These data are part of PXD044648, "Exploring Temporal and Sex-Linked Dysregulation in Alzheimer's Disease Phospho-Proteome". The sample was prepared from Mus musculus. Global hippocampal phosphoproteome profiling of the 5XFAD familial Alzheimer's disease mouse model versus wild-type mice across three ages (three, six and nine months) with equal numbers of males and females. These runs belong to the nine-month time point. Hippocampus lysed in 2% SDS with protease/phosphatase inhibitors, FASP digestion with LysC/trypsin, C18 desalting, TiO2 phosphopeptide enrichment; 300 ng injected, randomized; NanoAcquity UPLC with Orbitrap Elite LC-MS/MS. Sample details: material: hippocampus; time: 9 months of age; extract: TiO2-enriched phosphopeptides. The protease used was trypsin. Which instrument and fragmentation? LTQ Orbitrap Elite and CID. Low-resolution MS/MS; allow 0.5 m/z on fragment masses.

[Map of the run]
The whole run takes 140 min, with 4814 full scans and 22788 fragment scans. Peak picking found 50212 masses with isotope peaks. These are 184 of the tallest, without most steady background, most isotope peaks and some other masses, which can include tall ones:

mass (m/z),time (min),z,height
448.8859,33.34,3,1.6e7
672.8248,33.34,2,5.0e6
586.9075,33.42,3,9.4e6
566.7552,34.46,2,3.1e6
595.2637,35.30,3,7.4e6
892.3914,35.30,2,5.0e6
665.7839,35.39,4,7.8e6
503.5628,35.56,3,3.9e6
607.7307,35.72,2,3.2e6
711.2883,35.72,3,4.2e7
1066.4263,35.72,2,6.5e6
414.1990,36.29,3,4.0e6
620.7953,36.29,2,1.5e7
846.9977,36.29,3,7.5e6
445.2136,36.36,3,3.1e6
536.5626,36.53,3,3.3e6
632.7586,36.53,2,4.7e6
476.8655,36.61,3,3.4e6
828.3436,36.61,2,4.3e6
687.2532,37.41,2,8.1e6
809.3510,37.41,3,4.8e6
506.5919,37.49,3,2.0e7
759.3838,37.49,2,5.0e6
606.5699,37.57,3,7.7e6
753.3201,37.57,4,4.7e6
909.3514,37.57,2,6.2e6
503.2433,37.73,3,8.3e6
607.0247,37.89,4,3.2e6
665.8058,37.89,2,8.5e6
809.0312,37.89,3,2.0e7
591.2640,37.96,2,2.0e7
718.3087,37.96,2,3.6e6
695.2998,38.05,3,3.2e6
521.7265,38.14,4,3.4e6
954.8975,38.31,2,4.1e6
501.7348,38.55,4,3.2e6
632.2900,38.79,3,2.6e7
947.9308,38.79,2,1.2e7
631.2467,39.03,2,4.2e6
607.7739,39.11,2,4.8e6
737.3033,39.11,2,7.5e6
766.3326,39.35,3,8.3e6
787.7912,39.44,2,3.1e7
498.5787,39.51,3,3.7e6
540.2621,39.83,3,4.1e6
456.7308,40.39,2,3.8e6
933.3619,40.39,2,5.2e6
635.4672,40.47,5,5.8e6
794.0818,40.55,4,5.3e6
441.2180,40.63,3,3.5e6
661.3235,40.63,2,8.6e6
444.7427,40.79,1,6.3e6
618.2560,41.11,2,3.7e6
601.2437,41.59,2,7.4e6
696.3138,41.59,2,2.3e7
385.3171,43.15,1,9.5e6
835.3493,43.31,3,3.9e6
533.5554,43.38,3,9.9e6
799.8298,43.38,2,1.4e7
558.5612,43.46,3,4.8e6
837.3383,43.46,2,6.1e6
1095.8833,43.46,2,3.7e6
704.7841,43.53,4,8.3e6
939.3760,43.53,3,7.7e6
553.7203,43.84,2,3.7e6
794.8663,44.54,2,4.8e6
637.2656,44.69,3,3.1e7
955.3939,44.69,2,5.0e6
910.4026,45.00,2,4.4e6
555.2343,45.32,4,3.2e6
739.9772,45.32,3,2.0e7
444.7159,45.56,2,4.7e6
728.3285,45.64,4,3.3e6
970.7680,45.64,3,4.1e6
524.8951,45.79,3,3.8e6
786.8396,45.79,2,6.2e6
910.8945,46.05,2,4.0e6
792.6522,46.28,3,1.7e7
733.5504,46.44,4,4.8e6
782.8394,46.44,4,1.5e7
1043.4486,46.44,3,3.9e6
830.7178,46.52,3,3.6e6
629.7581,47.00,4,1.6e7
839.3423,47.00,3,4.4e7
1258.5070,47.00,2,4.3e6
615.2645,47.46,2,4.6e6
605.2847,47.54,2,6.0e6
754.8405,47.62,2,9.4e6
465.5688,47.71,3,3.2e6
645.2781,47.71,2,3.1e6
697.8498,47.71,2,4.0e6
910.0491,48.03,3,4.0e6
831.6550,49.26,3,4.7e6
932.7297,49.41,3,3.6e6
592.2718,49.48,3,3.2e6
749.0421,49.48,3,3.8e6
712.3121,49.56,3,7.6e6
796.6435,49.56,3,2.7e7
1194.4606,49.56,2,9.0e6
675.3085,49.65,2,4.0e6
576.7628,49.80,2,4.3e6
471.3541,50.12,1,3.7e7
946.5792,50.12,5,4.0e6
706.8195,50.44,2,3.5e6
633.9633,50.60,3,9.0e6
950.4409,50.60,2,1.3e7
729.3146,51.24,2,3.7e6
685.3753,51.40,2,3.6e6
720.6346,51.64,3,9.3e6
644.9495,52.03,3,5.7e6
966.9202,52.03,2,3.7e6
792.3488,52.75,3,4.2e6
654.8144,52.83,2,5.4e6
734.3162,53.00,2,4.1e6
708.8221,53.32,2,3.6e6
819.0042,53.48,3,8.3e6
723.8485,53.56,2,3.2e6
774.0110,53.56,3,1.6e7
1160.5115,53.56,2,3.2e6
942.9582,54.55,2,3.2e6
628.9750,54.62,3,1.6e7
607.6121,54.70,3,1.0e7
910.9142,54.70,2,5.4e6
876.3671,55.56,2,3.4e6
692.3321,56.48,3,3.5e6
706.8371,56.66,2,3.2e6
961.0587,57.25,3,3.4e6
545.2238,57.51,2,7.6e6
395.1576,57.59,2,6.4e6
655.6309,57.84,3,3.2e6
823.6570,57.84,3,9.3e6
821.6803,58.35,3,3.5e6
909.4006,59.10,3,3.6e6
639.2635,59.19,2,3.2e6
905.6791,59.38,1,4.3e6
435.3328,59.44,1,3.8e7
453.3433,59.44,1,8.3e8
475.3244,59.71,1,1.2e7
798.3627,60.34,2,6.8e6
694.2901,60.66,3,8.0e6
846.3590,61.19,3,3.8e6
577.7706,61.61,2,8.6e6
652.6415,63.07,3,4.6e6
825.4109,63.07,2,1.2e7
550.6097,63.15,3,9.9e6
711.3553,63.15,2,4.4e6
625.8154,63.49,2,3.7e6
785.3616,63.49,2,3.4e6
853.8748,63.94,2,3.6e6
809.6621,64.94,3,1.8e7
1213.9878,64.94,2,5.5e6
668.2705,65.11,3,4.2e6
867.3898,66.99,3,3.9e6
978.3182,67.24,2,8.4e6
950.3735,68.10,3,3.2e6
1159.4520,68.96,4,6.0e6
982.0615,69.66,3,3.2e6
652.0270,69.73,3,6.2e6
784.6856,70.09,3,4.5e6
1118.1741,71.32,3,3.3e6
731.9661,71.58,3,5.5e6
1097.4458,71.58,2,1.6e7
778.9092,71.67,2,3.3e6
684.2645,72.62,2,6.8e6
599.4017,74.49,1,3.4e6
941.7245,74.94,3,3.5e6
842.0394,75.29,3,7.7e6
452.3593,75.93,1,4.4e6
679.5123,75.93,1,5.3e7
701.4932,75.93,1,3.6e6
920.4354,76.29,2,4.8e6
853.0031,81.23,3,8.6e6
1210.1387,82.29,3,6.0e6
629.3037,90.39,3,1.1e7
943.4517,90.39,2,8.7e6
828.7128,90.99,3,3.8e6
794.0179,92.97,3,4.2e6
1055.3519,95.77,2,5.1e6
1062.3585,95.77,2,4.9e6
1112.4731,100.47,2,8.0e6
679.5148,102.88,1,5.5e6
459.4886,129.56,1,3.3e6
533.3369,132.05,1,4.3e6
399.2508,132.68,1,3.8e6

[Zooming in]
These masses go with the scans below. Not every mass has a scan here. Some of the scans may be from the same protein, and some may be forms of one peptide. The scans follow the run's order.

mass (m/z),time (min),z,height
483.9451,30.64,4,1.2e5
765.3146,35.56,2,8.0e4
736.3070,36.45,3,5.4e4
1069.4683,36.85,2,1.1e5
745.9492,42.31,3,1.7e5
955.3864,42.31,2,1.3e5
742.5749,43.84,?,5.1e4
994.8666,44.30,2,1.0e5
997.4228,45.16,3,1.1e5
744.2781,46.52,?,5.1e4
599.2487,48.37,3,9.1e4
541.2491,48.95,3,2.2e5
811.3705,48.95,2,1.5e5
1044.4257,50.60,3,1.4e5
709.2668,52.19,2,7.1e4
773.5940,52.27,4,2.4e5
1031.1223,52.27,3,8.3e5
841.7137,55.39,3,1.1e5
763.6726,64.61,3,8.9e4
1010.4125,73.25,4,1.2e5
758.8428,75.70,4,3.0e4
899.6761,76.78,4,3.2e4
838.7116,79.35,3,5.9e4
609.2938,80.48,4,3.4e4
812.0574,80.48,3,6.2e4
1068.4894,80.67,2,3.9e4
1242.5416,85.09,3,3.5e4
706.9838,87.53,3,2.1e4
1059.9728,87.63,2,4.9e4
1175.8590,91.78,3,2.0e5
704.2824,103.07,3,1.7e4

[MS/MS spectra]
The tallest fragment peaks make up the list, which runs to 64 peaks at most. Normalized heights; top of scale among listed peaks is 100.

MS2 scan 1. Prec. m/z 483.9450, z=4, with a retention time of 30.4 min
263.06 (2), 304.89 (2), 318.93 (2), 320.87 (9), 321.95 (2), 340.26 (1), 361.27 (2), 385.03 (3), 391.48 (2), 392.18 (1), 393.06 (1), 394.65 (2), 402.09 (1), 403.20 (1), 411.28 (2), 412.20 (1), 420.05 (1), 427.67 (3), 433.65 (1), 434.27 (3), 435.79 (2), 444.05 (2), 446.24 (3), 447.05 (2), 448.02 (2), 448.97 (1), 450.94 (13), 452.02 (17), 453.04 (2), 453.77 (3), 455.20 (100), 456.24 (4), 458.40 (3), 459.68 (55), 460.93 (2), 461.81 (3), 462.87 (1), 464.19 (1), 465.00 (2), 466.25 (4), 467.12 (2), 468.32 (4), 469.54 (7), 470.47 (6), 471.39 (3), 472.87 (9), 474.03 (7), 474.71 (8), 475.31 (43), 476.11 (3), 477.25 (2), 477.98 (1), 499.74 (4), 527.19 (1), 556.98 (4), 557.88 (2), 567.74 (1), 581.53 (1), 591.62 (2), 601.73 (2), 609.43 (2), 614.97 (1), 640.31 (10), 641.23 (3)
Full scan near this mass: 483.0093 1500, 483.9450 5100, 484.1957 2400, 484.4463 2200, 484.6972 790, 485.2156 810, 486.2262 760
Putative peptide: unassigned

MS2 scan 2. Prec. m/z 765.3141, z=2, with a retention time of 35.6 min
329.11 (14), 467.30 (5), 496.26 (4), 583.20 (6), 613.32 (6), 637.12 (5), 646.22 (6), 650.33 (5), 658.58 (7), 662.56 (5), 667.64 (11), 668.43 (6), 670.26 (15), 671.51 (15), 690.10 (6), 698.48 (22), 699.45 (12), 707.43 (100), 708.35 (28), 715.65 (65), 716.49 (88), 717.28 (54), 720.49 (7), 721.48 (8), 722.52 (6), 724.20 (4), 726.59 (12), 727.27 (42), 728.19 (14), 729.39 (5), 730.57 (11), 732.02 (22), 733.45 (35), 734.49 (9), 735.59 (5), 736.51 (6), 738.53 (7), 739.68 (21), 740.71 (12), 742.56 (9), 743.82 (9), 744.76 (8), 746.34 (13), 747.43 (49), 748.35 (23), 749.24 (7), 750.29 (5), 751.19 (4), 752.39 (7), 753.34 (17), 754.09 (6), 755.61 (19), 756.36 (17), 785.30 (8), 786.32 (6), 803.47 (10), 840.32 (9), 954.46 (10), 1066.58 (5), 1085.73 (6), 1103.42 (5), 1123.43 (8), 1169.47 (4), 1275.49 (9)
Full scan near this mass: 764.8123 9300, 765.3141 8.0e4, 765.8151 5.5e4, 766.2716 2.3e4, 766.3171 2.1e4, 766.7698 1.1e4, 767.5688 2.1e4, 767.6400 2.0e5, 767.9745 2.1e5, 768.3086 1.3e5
Putative peptide: STGDSQNLGSSS[Phospho]PGR (0.90); or STGDSQNLGSS[Phospho]SPGR (0.05)
Positional isomers that this scan does not fully resolve.
What each peak is (top candidate):
* 329.11 = y3
* 496.26 = y4
* 583.20 = y5
* 670.26 = y6
* 671.51 = y13++
* 690.10 = b7
* 716.49 = parent-H3PO4++
* 727.27 = y7
* 728.19 = y7 M+1
* 742.56 = y8-H3PO4
* 785.30 = b8-H2O
* 803.47 = b8
* 840.32 = y8
* 954.46 = y9
* 1103.42 = b12-H3PO4
* 1169.47 = y11

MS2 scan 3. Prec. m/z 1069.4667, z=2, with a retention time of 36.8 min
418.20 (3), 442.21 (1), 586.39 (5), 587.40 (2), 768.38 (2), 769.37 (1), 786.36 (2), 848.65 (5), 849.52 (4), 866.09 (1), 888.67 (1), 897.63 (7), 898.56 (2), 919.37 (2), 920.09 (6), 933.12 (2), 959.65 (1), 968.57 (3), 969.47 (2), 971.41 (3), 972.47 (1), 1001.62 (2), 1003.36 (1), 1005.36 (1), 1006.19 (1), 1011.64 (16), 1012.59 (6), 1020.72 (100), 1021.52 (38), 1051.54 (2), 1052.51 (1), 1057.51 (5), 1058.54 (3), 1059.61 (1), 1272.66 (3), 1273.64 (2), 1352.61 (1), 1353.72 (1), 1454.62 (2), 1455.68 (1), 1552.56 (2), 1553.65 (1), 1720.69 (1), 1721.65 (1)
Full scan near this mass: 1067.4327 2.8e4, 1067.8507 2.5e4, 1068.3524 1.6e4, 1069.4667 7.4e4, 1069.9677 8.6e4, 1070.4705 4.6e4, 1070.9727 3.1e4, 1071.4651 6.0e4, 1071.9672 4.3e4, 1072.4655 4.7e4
Putative peptide: SDAAPAAS[Phospho]DSKPSSAEPAPSSK (0.80); or something unlisted (0.20)
What each peak is:
* 418.20 = y4
* 442.21 = b5
* 586.39 = y6
* 587.40 = y6 M+1
* 786.36 = y8
* 897.63 = y18++
* 968.57 = y20++
* 1020.72 = parent-H3PO4++
* 1057.51 = y11
* 1058.54 = y11 M+1
* 1272.66 = y13
* 1273.64 = y13 M+1
* 1454.62 = b16-H3PO4
* 1455.68 = b16-H3PO4 M+1
* 1552.56 = b16
* 1553.65 = b16 M+1
* 1720.69 = b18
* 1721.65 = b18 M+1

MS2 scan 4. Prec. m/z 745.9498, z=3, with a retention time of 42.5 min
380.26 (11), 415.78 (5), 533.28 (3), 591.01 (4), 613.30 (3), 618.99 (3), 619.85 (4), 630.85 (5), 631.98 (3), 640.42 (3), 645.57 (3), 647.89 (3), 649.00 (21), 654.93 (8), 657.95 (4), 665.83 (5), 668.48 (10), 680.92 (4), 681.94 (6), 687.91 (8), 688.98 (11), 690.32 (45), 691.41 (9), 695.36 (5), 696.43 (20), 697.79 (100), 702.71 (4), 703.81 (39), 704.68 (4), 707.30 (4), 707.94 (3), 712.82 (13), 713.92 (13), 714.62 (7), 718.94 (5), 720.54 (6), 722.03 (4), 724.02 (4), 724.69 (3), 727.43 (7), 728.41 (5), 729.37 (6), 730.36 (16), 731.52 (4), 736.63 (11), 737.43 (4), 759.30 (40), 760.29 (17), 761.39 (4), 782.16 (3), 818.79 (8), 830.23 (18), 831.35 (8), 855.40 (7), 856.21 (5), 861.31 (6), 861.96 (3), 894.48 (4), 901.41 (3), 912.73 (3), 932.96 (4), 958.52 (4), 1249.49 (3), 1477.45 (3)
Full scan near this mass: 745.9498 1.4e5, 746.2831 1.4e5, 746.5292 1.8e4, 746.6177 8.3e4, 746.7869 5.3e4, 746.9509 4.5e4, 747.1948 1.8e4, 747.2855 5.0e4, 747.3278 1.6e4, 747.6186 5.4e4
Putative peptide: AGEAS[Phospho]AEST[Phospho]GAADGAAPEEGEAK (0.50); or AGEAS[Phospho]AES[Phospho]TGAADGAAPEEGEAK (0.40); or something unlisted (0.10)
Positional isomers that this scan does not fully resolve.
What each peak is (top candidate):
* 380.26 = y7++
* 415.78 = y8++
* 654.93 = b15-H3PO4++
* 668.48 = b14++
* 690.32 = b16-H3PO4++
* 696.43 = b7
* 703.81 = b15++
* 722.03 = y16-H3PO4++
* 727.43 = y15++
* 730.36 = b16-H2O++
* 759.30 = y7
* 760.29 = y7 M+1
* 830.23 = y8
* 831.35 = y8 M+1
* 901.41 = y9
* 958.52 = y10
* 1477.45 = b16

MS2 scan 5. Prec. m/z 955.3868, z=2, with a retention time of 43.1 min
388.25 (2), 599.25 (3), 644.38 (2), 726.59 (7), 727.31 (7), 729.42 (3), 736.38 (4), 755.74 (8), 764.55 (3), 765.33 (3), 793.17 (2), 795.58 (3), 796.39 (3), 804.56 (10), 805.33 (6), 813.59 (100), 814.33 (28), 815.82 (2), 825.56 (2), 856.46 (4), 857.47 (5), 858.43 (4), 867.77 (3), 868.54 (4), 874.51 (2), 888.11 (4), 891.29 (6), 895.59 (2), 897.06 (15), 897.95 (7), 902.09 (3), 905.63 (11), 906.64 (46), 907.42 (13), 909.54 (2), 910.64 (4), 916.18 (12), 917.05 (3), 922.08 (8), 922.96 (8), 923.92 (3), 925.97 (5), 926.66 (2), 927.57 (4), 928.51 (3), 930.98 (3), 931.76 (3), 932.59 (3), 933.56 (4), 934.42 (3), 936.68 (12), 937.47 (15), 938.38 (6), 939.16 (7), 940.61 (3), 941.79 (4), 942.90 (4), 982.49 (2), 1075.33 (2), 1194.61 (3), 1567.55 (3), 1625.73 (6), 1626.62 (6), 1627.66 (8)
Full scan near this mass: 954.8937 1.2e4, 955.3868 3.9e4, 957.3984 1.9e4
Putative peptide: unidentified

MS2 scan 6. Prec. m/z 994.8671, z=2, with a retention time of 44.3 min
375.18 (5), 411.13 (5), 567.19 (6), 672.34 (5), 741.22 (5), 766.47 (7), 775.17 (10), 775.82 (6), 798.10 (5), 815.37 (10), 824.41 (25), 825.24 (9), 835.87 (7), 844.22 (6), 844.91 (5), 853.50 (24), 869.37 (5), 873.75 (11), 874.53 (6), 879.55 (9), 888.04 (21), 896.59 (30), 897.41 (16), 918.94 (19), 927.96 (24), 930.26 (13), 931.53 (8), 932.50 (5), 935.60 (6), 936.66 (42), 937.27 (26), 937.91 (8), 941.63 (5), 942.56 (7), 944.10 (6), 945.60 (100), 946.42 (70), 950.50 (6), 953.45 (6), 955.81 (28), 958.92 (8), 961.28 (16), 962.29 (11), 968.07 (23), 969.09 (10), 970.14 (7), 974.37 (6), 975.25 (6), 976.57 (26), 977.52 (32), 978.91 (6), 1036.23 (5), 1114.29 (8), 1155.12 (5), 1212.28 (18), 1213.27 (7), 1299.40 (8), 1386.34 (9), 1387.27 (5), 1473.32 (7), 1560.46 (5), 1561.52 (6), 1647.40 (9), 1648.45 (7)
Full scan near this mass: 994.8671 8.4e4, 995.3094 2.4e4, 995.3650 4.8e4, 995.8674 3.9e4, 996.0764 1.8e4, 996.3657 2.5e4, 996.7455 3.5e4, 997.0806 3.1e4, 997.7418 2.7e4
Putative peptide: ELVSSSSSGSDS[Phospho]DS[Phospho]EVEK (0.95)
What each peak is:
* 375.18 = y3
* 411.13 = b4-H2O
* 672.34 = b7-H2O
* 775.17 = y15-H3PO4++
* 815.37 = y15-H2O++
* 824.41 = y15++
* 873.75 = y16++
* 930.26 = y17++
* 945.60 = parent-H3PO4++
* 953.45 = y7
* 1036.23 = b11
* 1114.29 = y10-H3PO4
* 1155.12 = y9
* 1212.28 = y10
* 1213.27 = y10 M+1
* 1299.40 = y11
* 1386.34 = y12
* 1473.32 = y13
* 1560.46 = y14
* 1561.52 = y14 M+1
* 1647.40 = y15

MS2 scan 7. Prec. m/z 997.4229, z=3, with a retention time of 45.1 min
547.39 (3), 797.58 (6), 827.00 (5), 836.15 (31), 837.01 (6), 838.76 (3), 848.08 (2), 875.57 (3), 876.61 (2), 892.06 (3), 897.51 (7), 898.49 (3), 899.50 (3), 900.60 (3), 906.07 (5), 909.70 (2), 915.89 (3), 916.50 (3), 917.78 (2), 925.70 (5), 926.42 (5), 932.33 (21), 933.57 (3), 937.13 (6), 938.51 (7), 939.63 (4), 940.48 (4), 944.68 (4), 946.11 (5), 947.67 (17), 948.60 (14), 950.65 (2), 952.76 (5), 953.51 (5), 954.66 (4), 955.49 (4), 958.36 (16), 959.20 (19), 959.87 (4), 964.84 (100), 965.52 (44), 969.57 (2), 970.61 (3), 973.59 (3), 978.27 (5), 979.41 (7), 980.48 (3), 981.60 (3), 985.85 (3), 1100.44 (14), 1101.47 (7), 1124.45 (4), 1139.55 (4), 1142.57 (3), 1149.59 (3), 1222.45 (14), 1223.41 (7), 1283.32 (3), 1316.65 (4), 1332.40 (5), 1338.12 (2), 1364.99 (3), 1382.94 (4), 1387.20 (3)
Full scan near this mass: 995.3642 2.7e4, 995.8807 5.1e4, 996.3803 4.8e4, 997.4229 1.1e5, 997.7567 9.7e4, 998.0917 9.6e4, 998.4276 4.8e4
Putative peptide: KAEGAGT[Phospho]EEEGT[Phospho]PKESEPQAAADATEVK (0.65); or KAEGAGT[Phospho]EEEGTPKES[Phospho]EPQAAADATEVK (0.20); or something unlisted (0.15)
Positional isomers that this scan does not fully resolve.
What each peak is (top candidate):
* 547.39 = y5
* 836.15 = y16++
* 875.57 = y9
* 906.07 = y18-H3PO4++
* 926.42 = y17++
* 964.84 = parent-H3PO4+++
* 970.61 = y19-H3PO4++
* 1100.44 = y11
* 1101.47 = y11 M+1
* 1222.45 = b12-H3PO4 or b23++
* 1316.65 = y13

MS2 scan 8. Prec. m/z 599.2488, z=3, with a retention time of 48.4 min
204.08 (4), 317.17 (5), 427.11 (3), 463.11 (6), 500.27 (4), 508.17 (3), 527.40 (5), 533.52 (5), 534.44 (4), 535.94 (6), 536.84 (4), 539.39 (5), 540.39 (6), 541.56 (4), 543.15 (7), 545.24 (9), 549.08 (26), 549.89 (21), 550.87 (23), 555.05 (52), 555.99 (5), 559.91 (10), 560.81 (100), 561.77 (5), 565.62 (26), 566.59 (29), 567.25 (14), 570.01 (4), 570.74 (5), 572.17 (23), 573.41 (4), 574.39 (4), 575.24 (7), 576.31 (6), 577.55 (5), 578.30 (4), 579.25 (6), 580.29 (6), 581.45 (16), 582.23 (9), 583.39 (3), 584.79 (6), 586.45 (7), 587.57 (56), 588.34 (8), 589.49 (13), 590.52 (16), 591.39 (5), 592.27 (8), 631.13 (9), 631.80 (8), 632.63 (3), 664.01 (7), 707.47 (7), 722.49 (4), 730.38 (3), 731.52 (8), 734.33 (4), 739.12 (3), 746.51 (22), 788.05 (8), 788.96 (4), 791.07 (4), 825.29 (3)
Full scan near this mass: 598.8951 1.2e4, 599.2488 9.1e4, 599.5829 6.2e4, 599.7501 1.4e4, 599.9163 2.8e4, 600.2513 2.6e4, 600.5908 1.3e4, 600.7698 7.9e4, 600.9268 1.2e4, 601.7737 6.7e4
Putative peptide: QSS[Phospho]SSRDDNM[Oxidation]FQIGK (0.45); or QS[Phospho]SSSRDDNM[Oxidation]FQIGK (0.35); or QSSS[Phospho]SRDDNM[Oxidation]FQIGK (0.05); or something unlisted (0.15)
Positional isomers that this scan does not fully resolve.
What each peak is (top candidate):
* 204.08 = y2
* 317.17 = y3
* 566.59 = parent-H3PO4+++
* 592.27 = y5
* 664.01 = y11++
* 707.47 = y12++
* 730.38 = b7-H3PO4
* 731.52 = b12-H2O++
* 788.05 = b13-H2O++

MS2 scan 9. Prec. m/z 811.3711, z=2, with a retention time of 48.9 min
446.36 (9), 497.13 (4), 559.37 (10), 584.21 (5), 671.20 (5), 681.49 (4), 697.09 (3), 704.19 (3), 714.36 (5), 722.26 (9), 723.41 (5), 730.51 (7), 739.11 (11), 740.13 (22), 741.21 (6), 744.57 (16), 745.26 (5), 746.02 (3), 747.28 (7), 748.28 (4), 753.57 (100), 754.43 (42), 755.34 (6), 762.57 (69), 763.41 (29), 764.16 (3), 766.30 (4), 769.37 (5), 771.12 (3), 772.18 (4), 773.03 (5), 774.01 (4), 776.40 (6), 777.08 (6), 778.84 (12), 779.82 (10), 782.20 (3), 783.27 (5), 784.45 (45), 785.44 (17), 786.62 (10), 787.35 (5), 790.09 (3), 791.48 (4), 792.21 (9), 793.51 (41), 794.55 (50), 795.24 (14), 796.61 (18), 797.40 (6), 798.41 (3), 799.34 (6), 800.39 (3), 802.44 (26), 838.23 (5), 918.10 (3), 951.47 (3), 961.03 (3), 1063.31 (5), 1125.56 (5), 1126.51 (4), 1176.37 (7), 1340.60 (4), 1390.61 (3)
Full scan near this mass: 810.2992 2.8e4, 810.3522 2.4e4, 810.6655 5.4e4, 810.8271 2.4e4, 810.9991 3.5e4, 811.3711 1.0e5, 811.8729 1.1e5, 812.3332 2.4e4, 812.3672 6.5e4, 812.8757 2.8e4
Putative peptide: GSHSQSSS[Phospho]PGALTLGR (0.98)
What each peak is:
* 446.36 = y4
* 497.13 = b5
* 559.37 = y5
* 584.21 = b6
* 671.20 = b7
* 762.57 = parent-H3PO4++
* 784.45 = y8
* 785.44 = y8 M+1
* 802.44 = parent-H2O++
* 838.23 = b8
* 951.47 = y9
* 1063.31 = b11
* 1125.56 = y11
* 1126.51 = y11 M+1
* 1176.37 = b12
* 1340.60 = y13
* 1390.61 = b14

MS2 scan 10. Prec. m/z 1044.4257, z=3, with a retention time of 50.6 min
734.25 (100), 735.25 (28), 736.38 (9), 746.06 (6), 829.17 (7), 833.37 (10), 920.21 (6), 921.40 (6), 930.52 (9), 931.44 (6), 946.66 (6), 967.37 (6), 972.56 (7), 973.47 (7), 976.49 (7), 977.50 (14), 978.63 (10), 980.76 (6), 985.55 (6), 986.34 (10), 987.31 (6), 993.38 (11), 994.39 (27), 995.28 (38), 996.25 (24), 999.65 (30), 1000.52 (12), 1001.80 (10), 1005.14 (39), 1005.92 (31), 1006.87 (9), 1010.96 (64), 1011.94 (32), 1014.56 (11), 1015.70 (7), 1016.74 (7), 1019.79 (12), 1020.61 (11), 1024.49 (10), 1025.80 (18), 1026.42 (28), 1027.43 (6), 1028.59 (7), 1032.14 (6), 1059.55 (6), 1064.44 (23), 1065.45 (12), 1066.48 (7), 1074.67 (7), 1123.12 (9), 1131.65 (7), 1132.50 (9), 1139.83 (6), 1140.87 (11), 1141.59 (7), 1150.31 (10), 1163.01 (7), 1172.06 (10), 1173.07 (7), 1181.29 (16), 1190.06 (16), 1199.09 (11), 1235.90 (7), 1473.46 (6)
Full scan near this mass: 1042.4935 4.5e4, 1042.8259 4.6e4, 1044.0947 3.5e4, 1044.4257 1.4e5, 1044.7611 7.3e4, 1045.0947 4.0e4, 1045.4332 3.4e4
Putative peptide: EDKS[Phospho]PSEESTTTTS[Phospho]PESISGSVPSSGSSGR picked at isotope +1 (0.50); or EDKSPS[Phospho]EESTTTTS[Phospho]PESISGSVPSSGSSGR picked at isotope +1 (0.10); or something unlisted (0.40)
Positional isomers that this scan does not fully resolve.
What each peak is (top candidate):
* 734.25 = y8
* 735.25 = y8 M+1
* 746.06 = y16++
* 833.37 = y9
* 930.52 = y19++
* 977.50 = y11 or b17++
* 1010.96 = parent-H3PO4+++
* 1028.59 = b19-H3PO4++
* 1064.44 = y12
* 1065.45 = y12 M+1
* 1150.31 = b22-H3PO4++
* 1190.06 = b22-H2O++
* 1473.46 = b13

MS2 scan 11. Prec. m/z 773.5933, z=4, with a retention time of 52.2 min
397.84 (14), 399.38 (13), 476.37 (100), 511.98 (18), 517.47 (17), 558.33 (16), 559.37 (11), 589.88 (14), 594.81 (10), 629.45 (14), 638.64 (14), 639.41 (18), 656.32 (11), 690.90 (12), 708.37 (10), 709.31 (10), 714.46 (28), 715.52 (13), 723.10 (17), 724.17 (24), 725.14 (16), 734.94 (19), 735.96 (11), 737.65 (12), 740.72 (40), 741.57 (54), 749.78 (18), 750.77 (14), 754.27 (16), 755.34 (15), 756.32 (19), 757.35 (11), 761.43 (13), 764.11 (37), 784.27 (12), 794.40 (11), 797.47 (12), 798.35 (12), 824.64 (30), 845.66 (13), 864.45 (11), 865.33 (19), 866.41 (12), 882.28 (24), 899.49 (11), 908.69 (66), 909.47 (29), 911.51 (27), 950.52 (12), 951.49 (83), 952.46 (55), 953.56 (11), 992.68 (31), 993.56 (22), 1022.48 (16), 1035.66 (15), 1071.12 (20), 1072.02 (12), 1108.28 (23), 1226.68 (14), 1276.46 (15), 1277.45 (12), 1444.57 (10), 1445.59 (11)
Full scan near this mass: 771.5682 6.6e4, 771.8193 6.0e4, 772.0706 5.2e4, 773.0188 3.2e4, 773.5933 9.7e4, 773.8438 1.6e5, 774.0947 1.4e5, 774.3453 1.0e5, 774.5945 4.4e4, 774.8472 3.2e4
Putative peptide: S[Phospho]EGAAEEQPEPAPAPEQEAAAPGPAAGGEAPK (0.90)
What each peak is:
* 399.38 = y9++
* 476.37 = y11++
* 511.98 = y12++
* 558.33 = y6
* 629.45 = y7
* 656.32 = b7-H3PO4
* 754.27 = b7
* 784.27 = b8-H3PO4
* 797.47 = y9
* 824.64 = y18++
* 865.33 = b8-NH3
* 866.41 = b8-NH3 M+1
* 882.28 = b8
* 908.69 = y20++
* 951.49 = y11
* 952.46 = y11 M+1
* 992.68 = y22++
* 1022.48 = y12
* 1035.66 = b20++
* 1071.12 = b21++
* 1108.28 = b10
* 1276.46 = b12
* 1277.45 = b12 M+1
* 1444.57 = b14
* 1445.59 = b14 M+1

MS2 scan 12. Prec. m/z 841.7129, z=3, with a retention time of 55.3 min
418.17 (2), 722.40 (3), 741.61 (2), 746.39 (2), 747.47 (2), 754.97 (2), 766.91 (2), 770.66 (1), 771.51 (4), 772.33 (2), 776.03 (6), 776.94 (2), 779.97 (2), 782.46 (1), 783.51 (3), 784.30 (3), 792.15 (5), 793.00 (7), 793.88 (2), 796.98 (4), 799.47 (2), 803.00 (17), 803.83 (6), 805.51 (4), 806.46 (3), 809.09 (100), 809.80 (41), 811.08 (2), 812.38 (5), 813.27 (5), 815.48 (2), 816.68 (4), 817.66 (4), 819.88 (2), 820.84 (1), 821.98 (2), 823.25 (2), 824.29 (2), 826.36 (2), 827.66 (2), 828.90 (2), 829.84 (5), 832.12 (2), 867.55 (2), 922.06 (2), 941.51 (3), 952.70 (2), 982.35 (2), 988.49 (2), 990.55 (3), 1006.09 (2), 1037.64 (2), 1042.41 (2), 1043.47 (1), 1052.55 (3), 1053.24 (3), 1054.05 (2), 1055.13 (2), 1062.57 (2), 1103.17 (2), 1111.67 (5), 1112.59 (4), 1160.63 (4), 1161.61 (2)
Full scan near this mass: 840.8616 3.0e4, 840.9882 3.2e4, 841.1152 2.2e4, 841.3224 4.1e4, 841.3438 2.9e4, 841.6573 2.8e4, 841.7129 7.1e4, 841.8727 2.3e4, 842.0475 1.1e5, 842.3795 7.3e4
Putative peptide: GMIIEHEGDRPASKT[Phospho]EIEMDGK (0.45); or GMIIEHEGDRPAS[Phospho]KTEIEMDGK (0.45)
Positional isomers that this scan does not fully resolve.
What each peak is (top candidate):
* 722.40 = y13-H3PO4++
* 771.51 = y13++
* 803.00 = b15-H3PO4++
* 809.09 = parent-H3PO4+++
* 941.51 = y17-H3PO4++
* 982.35 = b9
* 990.55 = y17++
* 1160.63 = b20++

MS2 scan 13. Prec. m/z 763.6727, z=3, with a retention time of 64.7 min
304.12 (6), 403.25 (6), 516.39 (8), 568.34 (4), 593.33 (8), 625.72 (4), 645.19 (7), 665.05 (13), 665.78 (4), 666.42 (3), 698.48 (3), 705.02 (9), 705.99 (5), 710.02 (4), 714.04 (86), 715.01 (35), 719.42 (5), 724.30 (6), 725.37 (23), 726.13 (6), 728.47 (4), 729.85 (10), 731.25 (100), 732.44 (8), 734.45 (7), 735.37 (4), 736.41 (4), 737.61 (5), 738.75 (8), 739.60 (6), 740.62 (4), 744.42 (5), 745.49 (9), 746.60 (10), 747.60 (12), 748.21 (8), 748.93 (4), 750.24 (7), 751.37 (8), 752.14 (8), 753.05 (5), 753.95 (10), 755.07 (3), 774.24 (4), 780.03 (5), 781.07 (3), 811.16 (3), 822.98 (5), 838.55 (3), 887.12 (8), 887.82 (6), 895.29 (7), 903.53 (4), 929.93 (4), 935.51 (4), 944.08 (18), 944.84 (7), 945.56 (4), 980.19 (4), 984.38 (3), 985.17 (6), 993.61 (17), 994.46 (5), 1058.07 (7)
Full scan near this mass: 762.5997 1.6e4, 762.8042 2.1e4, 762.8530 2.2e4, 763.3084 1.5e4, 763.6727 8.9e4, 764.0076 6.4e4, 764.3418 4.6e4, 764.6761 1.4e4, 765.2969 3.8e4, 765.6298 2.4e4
Putative peptide: RGLVAAYSGDS[Phospho]DNEEELVER (0.75); or RGLVAAYS[Phospho]GDSDNEEELVER (0.20)
Positional isomers that this scan does not fully resolve.
What each peak is (top candidate):
* 304.12 = y2
* 403.25 = y3
* 516.39 = y4
* 568.34 = b6
* 731.25 = parent-H3PO4+++
* 736.41 = y12++
* 822.98 = b15++
* 838.55 = b16-H3PO4++
* 903.53 = y7
* 944.08 = b17++
* 993.61 = b18++

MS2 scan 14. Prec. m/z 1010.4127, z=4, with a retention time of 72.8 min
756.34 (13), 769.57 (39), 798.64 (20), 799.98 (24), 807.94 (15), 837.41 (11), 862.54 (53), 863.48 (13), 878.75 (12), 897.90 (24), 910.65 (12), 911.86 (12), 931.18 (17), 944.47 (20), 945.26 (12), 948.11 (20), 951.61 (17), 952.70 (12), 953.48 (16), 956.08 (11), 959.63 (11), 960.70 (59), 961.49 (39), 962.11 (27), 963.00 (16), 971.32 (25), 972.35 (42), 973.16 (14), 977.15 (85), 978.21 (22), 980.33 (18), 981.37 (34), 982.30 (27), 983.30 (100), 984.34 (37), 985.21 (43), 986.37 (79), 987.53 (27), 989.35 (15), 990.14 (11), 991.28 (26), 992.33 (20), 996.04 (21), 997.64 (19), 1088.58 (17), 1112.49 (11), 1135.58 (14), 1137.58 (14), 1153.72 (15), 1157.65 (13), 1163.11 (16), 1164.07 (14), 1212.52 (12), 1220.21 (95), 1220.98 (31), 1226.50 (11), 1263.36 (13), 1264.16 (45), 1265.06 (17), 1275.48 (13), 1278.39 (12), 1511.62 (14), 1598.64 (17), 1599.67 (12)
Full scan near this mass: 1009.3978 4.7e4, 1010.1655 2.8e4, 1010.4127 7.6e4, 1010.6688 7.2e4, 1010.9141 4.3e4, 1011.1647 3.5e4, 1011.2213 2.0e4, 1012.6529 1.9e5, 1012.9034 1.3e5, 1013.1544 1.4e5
Putative peptide: AASGITNQMSIDELS[Phospho]PC[Carbamidomethyl]EEEAPSSPAEDEHNQNGNLD picked at isotope +2 (0.15); or AASGITNQMS[Phospho]IDELSPC[Carbamidomethyl]EEEAPSSPAEDEHNQNGNLD picked at isotope +2 (0.15); or AAS[Phospho]GITNQMSIDELSPC[Carbamidomethyl]EEEAPSSPAEDEHNQNGNLD picked at isotope +2 (0.10); or AASGIT[Phospho]NQMSIDELSPC[Carbamidomethyl]EEEAPSSPAEDEHNQNGNLD picked at isotope +2 (0.05); or something unlisted (0.55)
Positional isomers that this scan does not fully resolve.
What each peak is (top candidate):
* 756.34 = y7-H2O
* 862.54 = y16++
* 897.90 = y17++
* 985.21 = parent-H3PO4++++
* 1157.65 = b21++
* 1220.21 = y22++
* 1598.64 = b15
* 1599.67 = b15 M+1

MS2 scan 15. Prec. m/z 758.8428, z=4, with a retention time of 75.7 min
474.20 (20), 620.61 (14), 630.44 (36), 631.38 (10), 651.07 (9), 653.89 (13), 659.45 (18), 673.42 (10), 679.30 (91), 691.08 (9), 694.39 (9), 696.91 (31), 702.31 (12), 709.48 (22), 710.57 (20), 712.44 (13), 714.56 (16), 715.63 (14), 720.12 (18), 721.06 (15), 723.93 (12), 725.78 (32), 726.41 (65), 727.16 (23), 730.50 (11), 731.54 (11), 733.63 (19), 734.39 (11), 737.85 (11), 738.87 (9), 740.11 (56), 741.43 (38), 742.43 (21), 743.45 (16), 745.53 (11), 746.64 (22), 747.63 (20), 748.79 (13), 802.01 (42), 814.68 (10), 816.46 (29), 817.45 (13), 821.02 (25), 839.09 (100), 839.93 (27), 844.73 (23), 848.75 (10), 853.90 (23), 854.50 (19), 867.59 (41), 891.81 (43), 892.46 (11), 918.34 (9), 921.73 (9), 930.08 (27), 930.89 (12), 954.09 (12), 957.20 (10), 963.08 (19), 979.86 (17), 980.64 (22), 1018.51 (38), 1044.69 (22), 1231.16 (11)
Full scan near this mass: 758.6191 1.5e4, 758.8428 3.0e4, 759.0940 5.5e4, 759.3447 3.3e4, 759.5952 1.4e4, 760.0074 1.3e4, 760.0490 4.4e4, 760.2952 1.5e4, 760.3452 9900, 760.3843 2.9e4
Putative peptide: DSHS[Phospho]PEGSTATYHLLGPQEEGEGVLDVK (0.45); or DSHSPEGS[Phospho]TATYHLLGPQEEGEGVLDVK (0.25); or DS[Phospho]HSPEGSTATYHLLGPQEEGEGVLDVK (0.10); or DSHSPEGST[Phospho]ATYHLLGPQEEGEGVLDVK (0.10)
Positional isomers that this scan does not fully resolve.
What each peak is (top candidate):
* 474.20 = y4
* 630.44 = y6
* 631.38 = y6 M+1
* 696.91 = b19+++
* 725.78 = b13++
* 802.01 = b22+++
* 816.46 = y8
* 817.45 = y8 M+1
* 839.09 = b15++
* 867.59 = b16++
* 891.81 = b25+++
* 979.86 = b18++
* 1044.69 = b19++

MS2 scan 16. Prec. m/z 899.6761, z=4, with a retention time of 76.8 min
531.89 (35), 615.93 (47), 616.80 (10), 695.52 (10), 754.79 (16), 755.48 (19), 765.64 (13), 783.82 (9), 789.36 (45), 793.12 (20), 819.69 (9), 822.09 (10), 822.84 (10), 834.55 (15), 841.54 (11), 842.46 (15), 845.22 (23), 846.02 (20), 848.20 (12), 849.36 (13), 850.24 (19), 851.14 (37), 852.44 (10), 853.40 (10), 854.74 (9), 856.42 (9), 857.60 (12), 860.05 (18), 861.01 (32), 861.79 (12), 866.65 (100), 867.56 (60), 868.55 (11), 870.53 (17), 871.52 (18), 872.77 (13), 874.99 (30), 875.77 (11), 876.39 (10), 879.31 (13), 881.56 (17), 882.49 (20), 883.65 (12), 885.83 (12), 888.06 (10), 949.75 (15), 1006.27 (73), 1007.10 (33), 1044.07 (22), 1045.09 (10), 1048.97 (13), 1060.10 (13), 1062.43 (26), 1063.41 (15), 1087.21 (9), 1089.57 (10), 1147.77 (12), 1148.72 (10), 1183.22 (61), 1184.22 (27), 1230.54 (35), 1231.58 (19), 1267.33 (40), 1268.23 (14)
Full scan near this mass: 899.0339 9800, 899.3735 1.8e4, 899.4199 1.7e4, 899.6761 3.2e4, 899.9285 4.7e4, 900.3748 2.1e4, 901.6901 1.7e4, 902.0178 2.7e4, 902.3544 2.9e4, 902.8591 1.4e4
Putative peptide: SLHTAS[Phospho]PSHGIQVLPEYLPADAPAPDQTDSSGQK picked at isotope +1 (0.55); or SLHTASPS[Phospho]HGIQVLPEYLPADAPAPDQTDSSGQK picked at isotope +1 (0.15); or S[Phospho]LHTASPSHGIQVLPEYLPADAPAPDQTDSSGQK picked at isotope +1 (0.10); or SLHT[Phospho]ASPSHGIQVLPEYLPADAPAPDQTDSSGQK picked at isotope +1 (0.05); or something unlisted (0.15)
Positional isomers that this scan does not fully resolve.
What each peak is (top candidate):
* 531.89 = y10++
* 615.93 = y12++
* 754.79 = b14++ or b15-H3PO4++
* 789.36 = b22+++
* 849.36 = y17++
* 850.24 = y8
* 874.99 = parent-H3PO4++++
* 1006.27 = b18++
* 1044.07 = y20++
* 1062.43 = y10
* 1063.41 = y10 M+1
* 1147.77 = b21++
* 1183.22 = b22++
* 1230.54 = y12
* 1267.33 = b24++

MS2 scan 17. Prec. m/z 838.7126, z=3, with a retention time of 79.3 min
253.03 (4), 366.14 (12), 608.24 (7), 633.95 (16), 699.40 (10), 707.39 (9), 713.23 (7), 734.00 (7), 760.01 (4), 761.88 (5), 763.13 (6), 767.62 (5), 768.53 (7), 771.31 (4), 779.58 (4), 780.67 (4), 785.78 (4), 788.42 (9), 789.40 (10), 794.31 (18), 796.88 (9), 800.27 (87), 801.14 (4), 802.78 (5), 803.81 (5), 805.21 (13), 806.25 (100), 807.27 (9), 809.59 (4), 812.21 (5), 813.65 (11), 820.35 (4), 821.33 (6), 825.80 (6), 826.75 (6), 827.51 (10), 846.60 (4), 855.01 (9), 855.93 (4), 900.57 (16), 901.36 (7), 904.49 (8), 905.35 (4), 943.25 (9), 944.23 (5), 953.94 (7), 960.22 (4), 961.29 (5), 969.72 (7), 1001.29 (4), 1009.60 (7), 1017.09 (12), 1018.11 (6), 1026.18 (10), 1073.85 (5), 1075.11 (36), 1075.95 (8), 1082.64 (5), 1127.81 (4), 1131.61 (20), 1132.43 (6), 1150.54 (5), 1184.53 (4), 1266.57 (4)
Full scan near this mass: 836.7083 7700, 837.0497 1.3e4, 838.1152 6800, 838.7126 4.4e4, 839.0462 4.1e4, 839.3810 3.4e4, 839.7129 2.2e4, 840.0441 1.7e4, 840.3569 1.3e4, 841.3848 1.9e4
Putative peptide: DHIIEVVGSS[Phospho]MPLIGDHQDEDK (0.65); or DHIIEVVGS[Phospho]SMPLIGDHQDEDK (0.35)
Positional isomers that this scan does not fully resolve.
What each peak is (top candidate):
* 253.03 = b2
* 366.14 = b3
* 608.24 = b5
* 633.95 = y11++ or y5
* 699.40 = y12++
* 707.39 = b6
* 734.00 = y13-H3PO4++
* 771.31 = y6
* 788.42 = b7-H2O
* 800.27 = y21+++
* 855.01 = y15++
* 904.49 = y16++
* 943.25 = y8
* 944.23 = y8 M+1
* 953.94 = y17++
* 1026.18 = y19-H3PO4++
* 1075.11 = y19++
* 1082.64 = y20-H3PO4++
* 1131.61 = y20++
* 1150.54 = b11-H3PO4
* 1184.53 = b21++
* 1266.57 = y11

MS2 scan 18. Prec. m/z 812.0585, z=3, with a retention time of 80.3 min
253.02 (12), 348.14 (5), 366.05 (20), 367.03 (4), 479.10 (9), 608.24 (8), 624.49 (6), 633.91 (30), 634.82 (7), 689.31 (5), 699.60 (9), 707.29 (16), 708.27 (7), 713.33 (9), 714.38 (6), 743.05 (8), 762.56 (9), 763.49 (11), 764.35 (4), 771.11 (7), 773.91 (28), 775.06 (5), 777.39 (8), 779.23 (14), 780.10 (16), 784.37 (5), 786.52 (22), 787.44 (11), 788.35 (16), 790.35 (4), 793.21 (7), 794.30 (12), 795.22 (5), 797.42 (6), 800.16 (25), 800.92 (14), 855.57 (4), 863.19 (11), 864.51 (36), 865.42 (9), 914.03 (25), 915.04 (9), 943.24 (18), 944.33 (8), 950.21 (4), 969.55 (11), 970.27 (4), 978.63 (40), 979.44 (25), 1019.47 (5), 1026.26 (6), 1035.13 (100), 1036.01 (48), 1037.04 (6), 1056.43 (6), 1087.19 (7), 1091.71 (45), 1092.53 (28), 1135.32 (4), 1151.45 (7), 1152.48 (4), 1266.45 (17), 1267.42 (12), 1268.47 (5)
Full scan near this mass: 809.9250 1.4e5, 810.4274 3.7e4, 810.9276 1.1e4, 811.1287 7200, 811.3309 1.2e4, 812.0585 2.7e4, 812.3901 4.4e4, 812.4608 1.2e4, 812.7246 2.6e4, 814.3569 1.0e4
Putative peptide: DHIIEVVGSSMPLIGDHQDEDK (0.99)
What each peak is:
* 253.02 = b2
* 348.14 = b3-H2O
* 366.05 = b3
* 367.03 = b3 M+1
* 479.10 = b4
* 608.24 = b5
* 633.91 = y11++
* 689.31 = b6-H2O
* 699.60 = y12++
* 707.29 = b6
* 708.27 = b6 M+1
* 743.05 = y13++
* 763.49 = b21+++
* 771.11 = y6
* 773.91 = y21+++
* 777.39 = y14-H2O++
* 786.52 = y14++
* 788.35 = b7-H2O
* 864.51 = y16++
* 914.03 = y17++
* 943.24 = y8
* 944.33 = y8 M+1
* 969.55 = y18-H2O++
* 978.63 = y18++
* 1019.47 = b10-H2O
* 1035.13 = y19++
* 1056.43 = y9
* 1087.19 = b20++
* 1091.71 = y20++
* 1266.45 = y11
* 1267.42 = y11 M+1

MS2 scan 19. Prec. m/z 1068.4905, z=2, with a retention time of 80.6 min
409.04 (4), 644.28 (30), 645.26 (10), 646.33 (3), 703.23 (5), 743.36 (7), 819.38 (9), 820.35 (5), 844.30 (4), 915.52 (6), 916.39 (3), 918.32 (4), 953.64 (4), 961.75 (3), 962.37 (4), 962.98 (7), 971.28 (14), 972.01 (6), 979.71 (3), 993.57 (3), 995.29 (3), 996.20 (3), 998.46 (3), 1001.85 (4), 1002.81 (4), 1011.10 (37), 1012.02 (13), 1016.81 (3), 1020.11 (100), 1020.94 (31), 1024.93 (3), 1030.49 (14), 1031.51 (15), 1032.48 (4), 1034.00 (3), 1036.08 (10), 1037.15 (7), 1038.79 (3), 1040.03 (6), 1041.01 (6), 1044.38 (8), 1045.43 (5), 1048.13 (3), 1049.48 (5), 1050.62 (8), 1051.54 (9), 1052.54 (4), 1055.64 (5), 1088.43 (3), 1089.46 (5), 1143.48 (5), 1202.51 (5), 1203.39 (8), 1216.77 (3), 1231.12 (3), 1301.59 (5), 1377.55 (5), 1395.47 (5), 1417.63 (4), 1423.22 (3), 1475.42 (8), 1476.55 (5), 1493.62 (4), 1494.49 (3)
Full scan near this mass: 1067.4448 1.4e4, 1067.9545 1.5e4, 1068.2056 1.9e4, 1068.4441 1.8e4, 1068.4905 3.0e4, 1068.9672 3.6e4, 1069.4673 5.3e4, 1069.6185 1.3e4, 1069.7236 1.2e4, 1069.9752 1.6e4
Putative peptide: QPS[Phospho]LDVDVGDPNPDVVSFR (0.90)
What each peak is:
* 409.04 = y3
* 703.23 = b6-NH3
* 819.38 = y7
* 820.35 = y7 M+1
* 915.52 = y8-H2O
* 1030.49 = y9
* 1088.43 = b10-H2O
* 1089.46 = b10-NH3
* 1202.51 = y11
* 1203.39 = b11
* 1301.59 = y12

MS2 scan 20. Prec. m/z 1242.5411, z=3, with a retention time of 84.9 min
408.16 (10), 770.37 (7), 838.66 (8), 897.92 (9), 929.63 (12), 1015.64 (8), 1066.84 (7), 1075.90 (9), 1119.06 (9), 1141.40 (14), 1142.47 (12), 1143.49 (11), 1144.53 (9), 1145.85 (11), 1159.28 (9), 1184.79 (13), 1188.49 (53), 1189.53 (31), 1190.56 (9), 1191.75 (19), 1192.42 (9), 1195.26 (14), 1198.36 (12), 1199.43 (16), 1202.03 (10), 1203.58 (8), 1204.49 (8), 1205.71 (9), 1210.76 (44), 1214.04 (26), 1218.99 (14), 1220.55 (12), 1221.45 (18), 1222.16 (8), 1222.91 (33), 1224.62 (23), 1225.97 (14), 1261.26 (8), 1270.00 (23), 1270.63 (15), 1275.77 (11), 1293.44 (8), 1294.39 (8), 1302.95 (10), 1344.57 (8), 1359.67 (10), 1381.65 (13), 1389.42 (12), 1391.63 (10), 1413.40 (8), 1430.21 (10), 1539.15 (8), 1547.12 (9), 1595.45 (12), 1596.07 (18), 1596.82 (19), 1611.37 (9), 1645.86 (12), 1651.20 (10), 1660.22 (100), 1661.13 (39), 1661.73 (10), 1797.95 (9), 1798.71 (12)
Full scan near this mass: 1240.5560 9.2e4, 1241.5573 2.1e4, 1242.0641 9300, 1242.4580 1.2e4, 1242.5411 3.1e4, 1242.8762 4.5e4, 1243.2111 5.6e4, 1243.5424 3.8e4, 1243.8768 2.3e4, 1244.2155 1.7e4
Putative peptide: LKS[Phospho]VEEEMDPMTEEEAPDAGLGVPQQDAIQPEY (0.80); or LKSVEEEMDPMT[Phospho]EEEAPDAGLGVPQQDAIQPEY (0.10)
Positional isomers that this scan does not fully resolve.
What each peak is (top candidate):
* 408.16 = y3
* 929.63 = b15++
* 1141.40 = b9
* 1142.47 = b9 M+1
* 1188.49 = y10
* 1189.53 = y10 M+1
* 1191.75 = b21++
* 1221.45 = b10-NH3
* 1270.00 = b23++
* 1270.63 = y11-NH3
* 1344.57 = y12
* 1539.15 = b28++
* 1596.07 = b29++
* 1660.22 = b30++
* 1797.95 = y17

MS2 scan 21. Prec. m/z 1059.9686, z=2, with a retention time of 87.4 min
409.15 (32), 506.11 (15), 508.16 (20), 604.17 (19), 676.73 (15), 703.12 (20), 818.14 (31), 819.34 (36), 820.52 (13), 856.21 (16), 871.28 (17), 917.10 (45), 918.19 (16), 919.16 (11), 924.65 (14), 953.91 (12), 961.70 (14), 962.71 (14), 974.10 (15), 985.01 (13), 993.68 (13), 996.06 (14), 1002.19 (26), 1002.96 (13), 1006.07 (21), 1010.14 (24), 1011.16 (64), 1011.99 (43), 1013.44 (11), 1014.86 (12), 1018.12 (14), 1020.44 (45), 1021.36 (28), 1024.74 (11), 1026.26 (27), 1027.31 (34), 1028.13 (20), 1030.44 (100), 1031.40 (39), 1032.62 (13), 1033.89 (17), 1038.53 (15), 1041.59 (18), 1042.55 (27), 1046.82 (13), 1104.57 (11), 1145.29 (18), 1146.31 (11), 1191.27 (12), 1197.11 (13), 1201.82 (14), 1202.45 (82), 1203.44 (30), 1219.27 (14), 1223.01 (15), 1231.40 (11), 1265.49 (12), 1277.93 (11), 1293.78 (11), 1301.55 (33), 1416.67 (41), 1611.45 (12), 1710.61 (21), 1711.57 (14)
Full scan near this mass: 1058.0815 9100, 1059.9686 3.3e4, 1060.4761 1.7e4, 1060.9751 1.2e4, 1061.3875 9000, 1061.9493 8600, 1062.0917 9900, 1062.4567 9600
Compared with scan 19, the neutral mass is about 17.04 Da lighter. The peaks in common include scan 19's y3, y9, y11 and y12.
Putative peptide: [Gln->pyro-Glu]-QPS[Phospho]LDVDVGDPNPDVVSFR (0.99)
What each peak is:
* 409.15 = y3
* 506.11 = b5-H3PO4
* 508.16 = y4
* 604.17 = b5
* 703.12 = b6
* 818.14 = b7
* 819.34 = y7 or b8-H3PO4
* 917.10 = b8
* 918.19 = b8 M+1
* 1011.16 = parent-H3PO4++
* 1013.44 = y9-NH3
* 1030.44 = y9
* 1031.40 = y9 M+1
* 1202.45 = y11
* 1203.44 = y11 M+1
* 1301.55 = y12
* 1416.67 = y13
* 1611.45 = b15
* 1710.61 = b16
* 1711.57 = b16 M+1

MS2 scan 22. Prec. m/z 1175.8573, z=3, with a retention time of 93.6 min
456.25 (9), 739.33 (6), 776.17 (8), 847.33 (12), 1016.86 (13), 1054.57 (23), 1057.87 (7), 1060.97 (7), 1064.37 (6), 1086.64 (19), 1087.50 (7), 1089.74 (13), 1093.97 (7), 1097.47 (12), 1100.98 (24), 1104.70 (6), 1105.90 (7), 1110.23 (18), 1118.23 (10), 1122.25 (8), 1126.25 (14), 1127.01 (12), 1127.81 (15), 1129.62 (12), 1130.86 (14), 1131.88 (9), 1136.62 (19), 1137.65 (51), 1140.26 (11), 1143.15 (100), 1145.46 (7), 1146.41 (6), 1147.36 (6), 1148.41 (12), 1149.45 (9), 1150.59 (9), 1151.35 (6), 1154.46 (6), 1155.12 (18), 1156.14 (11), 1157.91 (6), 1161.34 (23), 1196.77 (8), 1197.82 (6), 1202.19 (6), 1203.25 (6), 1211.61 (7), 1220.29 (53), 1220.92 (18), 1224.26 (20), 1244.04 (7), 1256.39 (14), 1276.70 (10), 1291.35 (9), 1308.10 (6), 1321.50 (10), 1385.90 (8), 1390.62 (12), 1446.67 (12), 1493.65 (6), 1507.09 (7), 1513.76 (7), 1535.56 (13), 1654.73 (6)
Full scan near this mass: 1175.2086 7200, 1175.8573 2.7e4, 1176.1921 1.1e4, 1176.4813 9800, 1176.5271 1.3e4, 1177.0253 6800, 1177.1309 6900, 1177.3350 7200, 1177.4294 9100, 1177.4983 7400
Putative peptide: none found

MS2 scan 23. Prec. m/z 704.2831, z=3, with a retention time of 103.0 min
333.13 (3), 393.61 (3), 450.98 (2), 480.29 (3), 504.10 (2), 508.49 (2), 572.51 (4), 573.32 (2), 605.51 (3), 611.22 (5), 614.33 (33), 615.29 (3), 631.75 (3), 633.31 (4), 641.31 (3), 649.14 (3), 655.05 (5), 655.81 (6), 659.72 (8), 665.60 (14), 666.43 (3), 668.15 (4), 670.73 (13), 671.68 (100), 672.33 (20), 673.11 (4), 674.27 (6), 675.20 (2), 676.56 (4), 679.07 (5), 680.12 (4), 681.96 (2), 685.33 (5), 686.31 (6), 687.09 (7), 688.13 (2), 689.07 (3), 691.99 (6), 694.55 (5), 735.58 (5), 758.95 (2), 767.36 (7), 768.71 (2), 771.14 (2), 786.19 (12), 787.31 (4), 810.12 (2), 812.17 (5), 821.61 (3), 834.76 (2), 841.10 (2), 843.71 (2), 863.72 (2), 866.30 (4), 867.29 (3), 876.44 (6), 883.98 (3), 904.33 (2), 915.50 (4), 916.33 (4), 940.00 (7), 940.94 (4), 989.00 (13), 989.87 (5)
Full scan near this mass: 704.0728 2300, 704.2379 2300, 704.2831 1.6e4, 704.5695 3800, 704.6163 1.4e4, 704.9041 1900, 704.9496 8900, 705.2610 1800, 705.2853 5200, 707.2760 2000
Putative peptide: [Acetyl]-SDTS[Phospho]EEIPNFEEMFASR (0.45); or [Acetyl]-S[Phospho]DTSEEIPNFEEMFASR (0.35); or [Acetyl]-SDT[Phospho]SEEIPNFEEMFASR (0.20)
Positional isomers that this scan does not fully resolve.
What each peak is (top candidate):
* 333.13 = y3
* 480.29 = y4
* 611.22 = y5
* 614.33 = y10++
* 670.73 = y11++
* 671.68 = parent-H3PO4+++
* 771.14 = b6
* 786.19 = b7-H3PO4
* 787.31 = b7-H3PO4 M+1

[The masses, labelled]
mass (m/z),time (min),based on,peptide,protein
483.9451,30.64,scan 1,unknown,-
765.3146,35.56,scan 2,STGDSQNLGSSS[Phospho]PGR (site uncertain),Gas7
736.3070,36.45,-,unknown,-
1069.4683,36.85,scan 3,SDAAPAAS[Phospho]DSKPSSAEPAPSSK (uncertain),"Basp1, if the peptide is right"
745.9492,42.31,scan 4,AGEAS[Phospho]AEST[Phospho]GAADGAAPEEGEAK (site uncertain),Basp1
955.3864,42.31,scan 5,unknown,-
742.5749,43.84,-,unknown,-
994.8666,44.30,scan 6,ELVSSSSSGSDS[Phospho]DS[Phospho]EVEK,Sub1
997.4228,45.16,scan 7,KAEGAGT[Phospho]EEEGT[Phospho]PKESEPQAAADATEVK (site uncertain),Basp1
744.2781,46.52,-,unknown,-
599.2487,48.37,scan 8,QSS[Phospho]SSRDDNM[Oxidation]FQIGK (site uncertain),Sub1
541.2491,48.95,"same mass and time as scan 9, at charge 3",GSHSQSSS[Phospho]PGALTLGR,Syn1
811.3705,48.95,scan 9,GSHSQSSS[Phospho]PGALTLGR,Syn1
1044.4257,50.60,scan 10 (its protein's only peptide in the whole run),EDKS[Phospho]PSEESTTTTS[Phospho]PESISGSVPSSGSSGR picked at isotope +1 (uncertain),"Rad23a, if the peptide is right (rests on one peptide)"
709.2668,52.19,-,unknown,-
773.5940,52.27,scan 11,S[Phospho]EGAAEEQPEPAPAPEQEAAAPGPAAGGEAPK,Basp1
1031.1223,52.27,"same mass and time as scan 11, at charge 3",S[Phospho]EGAAEEQPEPAPAPEQEAAAPGPAAGGEAPK,Basp1
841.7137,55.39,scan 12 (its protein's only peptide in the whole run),GMIIEHEGDRPASKT[Phospho]EIEMDGK (site uncertain),Slc8a1 (rests on one peptide)
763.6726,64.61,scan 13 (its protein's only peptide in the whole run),RGLVAAYSGDS[Phospho]DNEEELVER (site uncertain),Rbm5 (rests on one peptide)
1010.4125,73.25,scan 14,AASGITNQMSIDELS[Phospho]PC[Carbamidomethyl]EEEAPSSPAEDEHNQNGNLD picked at isotope +2 (only a guess),"Pde1b, if the peptide is right"
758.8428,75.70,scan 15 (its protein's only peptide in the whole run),DSHS[Phospho]PEGSTATYHLLGPQEEGEGVLDVK (site uncertain),Pex14 (rests on one peptide)
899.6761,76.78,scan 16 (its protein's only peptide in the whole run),SLHTAS[Phospho]PSHGIQVLPEYLPADAPAPDQTDSSGQK picked at isotope +1 (site uncertain),Magi1 (rests on one peptide)
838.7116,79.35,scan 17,DHIIEVVGSS[Phospho]MPLIGDHQDEDK (site uncertain),Syn1
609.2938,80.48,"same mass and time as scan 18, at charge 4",DHIIEVVGSSMPLIGDHQDEDK,Syn1
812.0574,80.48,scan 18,DHIIEVVGSSMPLIGDHQDEDK,Syn1
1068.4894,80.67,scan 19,QPS[Phospho]LDVDVGDPNPDVVSFR,Pde1b
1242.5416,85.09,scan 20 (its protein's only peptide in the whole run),LKS[Phospho]VEEEMDPMTEEEAPDAGLGVPQQDAIQPEY (site uncertain),Camk4 (rests on one peptide)
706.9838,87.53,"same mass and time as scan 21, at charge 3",[Gln->pyro-Glu]-QPS[Phospho]LDVDVGDPNPDVVSFR,Pde1b
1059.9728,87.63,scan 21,[Gln->pyro-Glu]-QPS[Phospho]LDVDVGDPNPDVVSFR,Pde1b
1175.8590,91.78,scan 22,unknown,-
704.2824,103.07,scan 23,[Acetyl]-SDTS[Phospho]EEIPNFEEMFASR (site uncertain),Ramac

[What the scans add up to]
- Scans 4, 7 and 11: 3 peptides of Brain acid soluble protein 1 (Basp1, Q91XV3). These scans cover residues 25-52 and 92-146 of its 226 residues. Scan 3 may belong here too.
- Scans 6 and 8: 2 peptides of Activated RNA polymerase II transcriptional coactivator p15 (Sub1, P11031). These scans cover residues 6-23 and 54-68 of its 127 residues.
- Scans 9, 17 and 18: 2 peptides of Synapsin-1 (Syn1, O88935). These scans cover residues 382-403 and 431-446 of its 706 residues.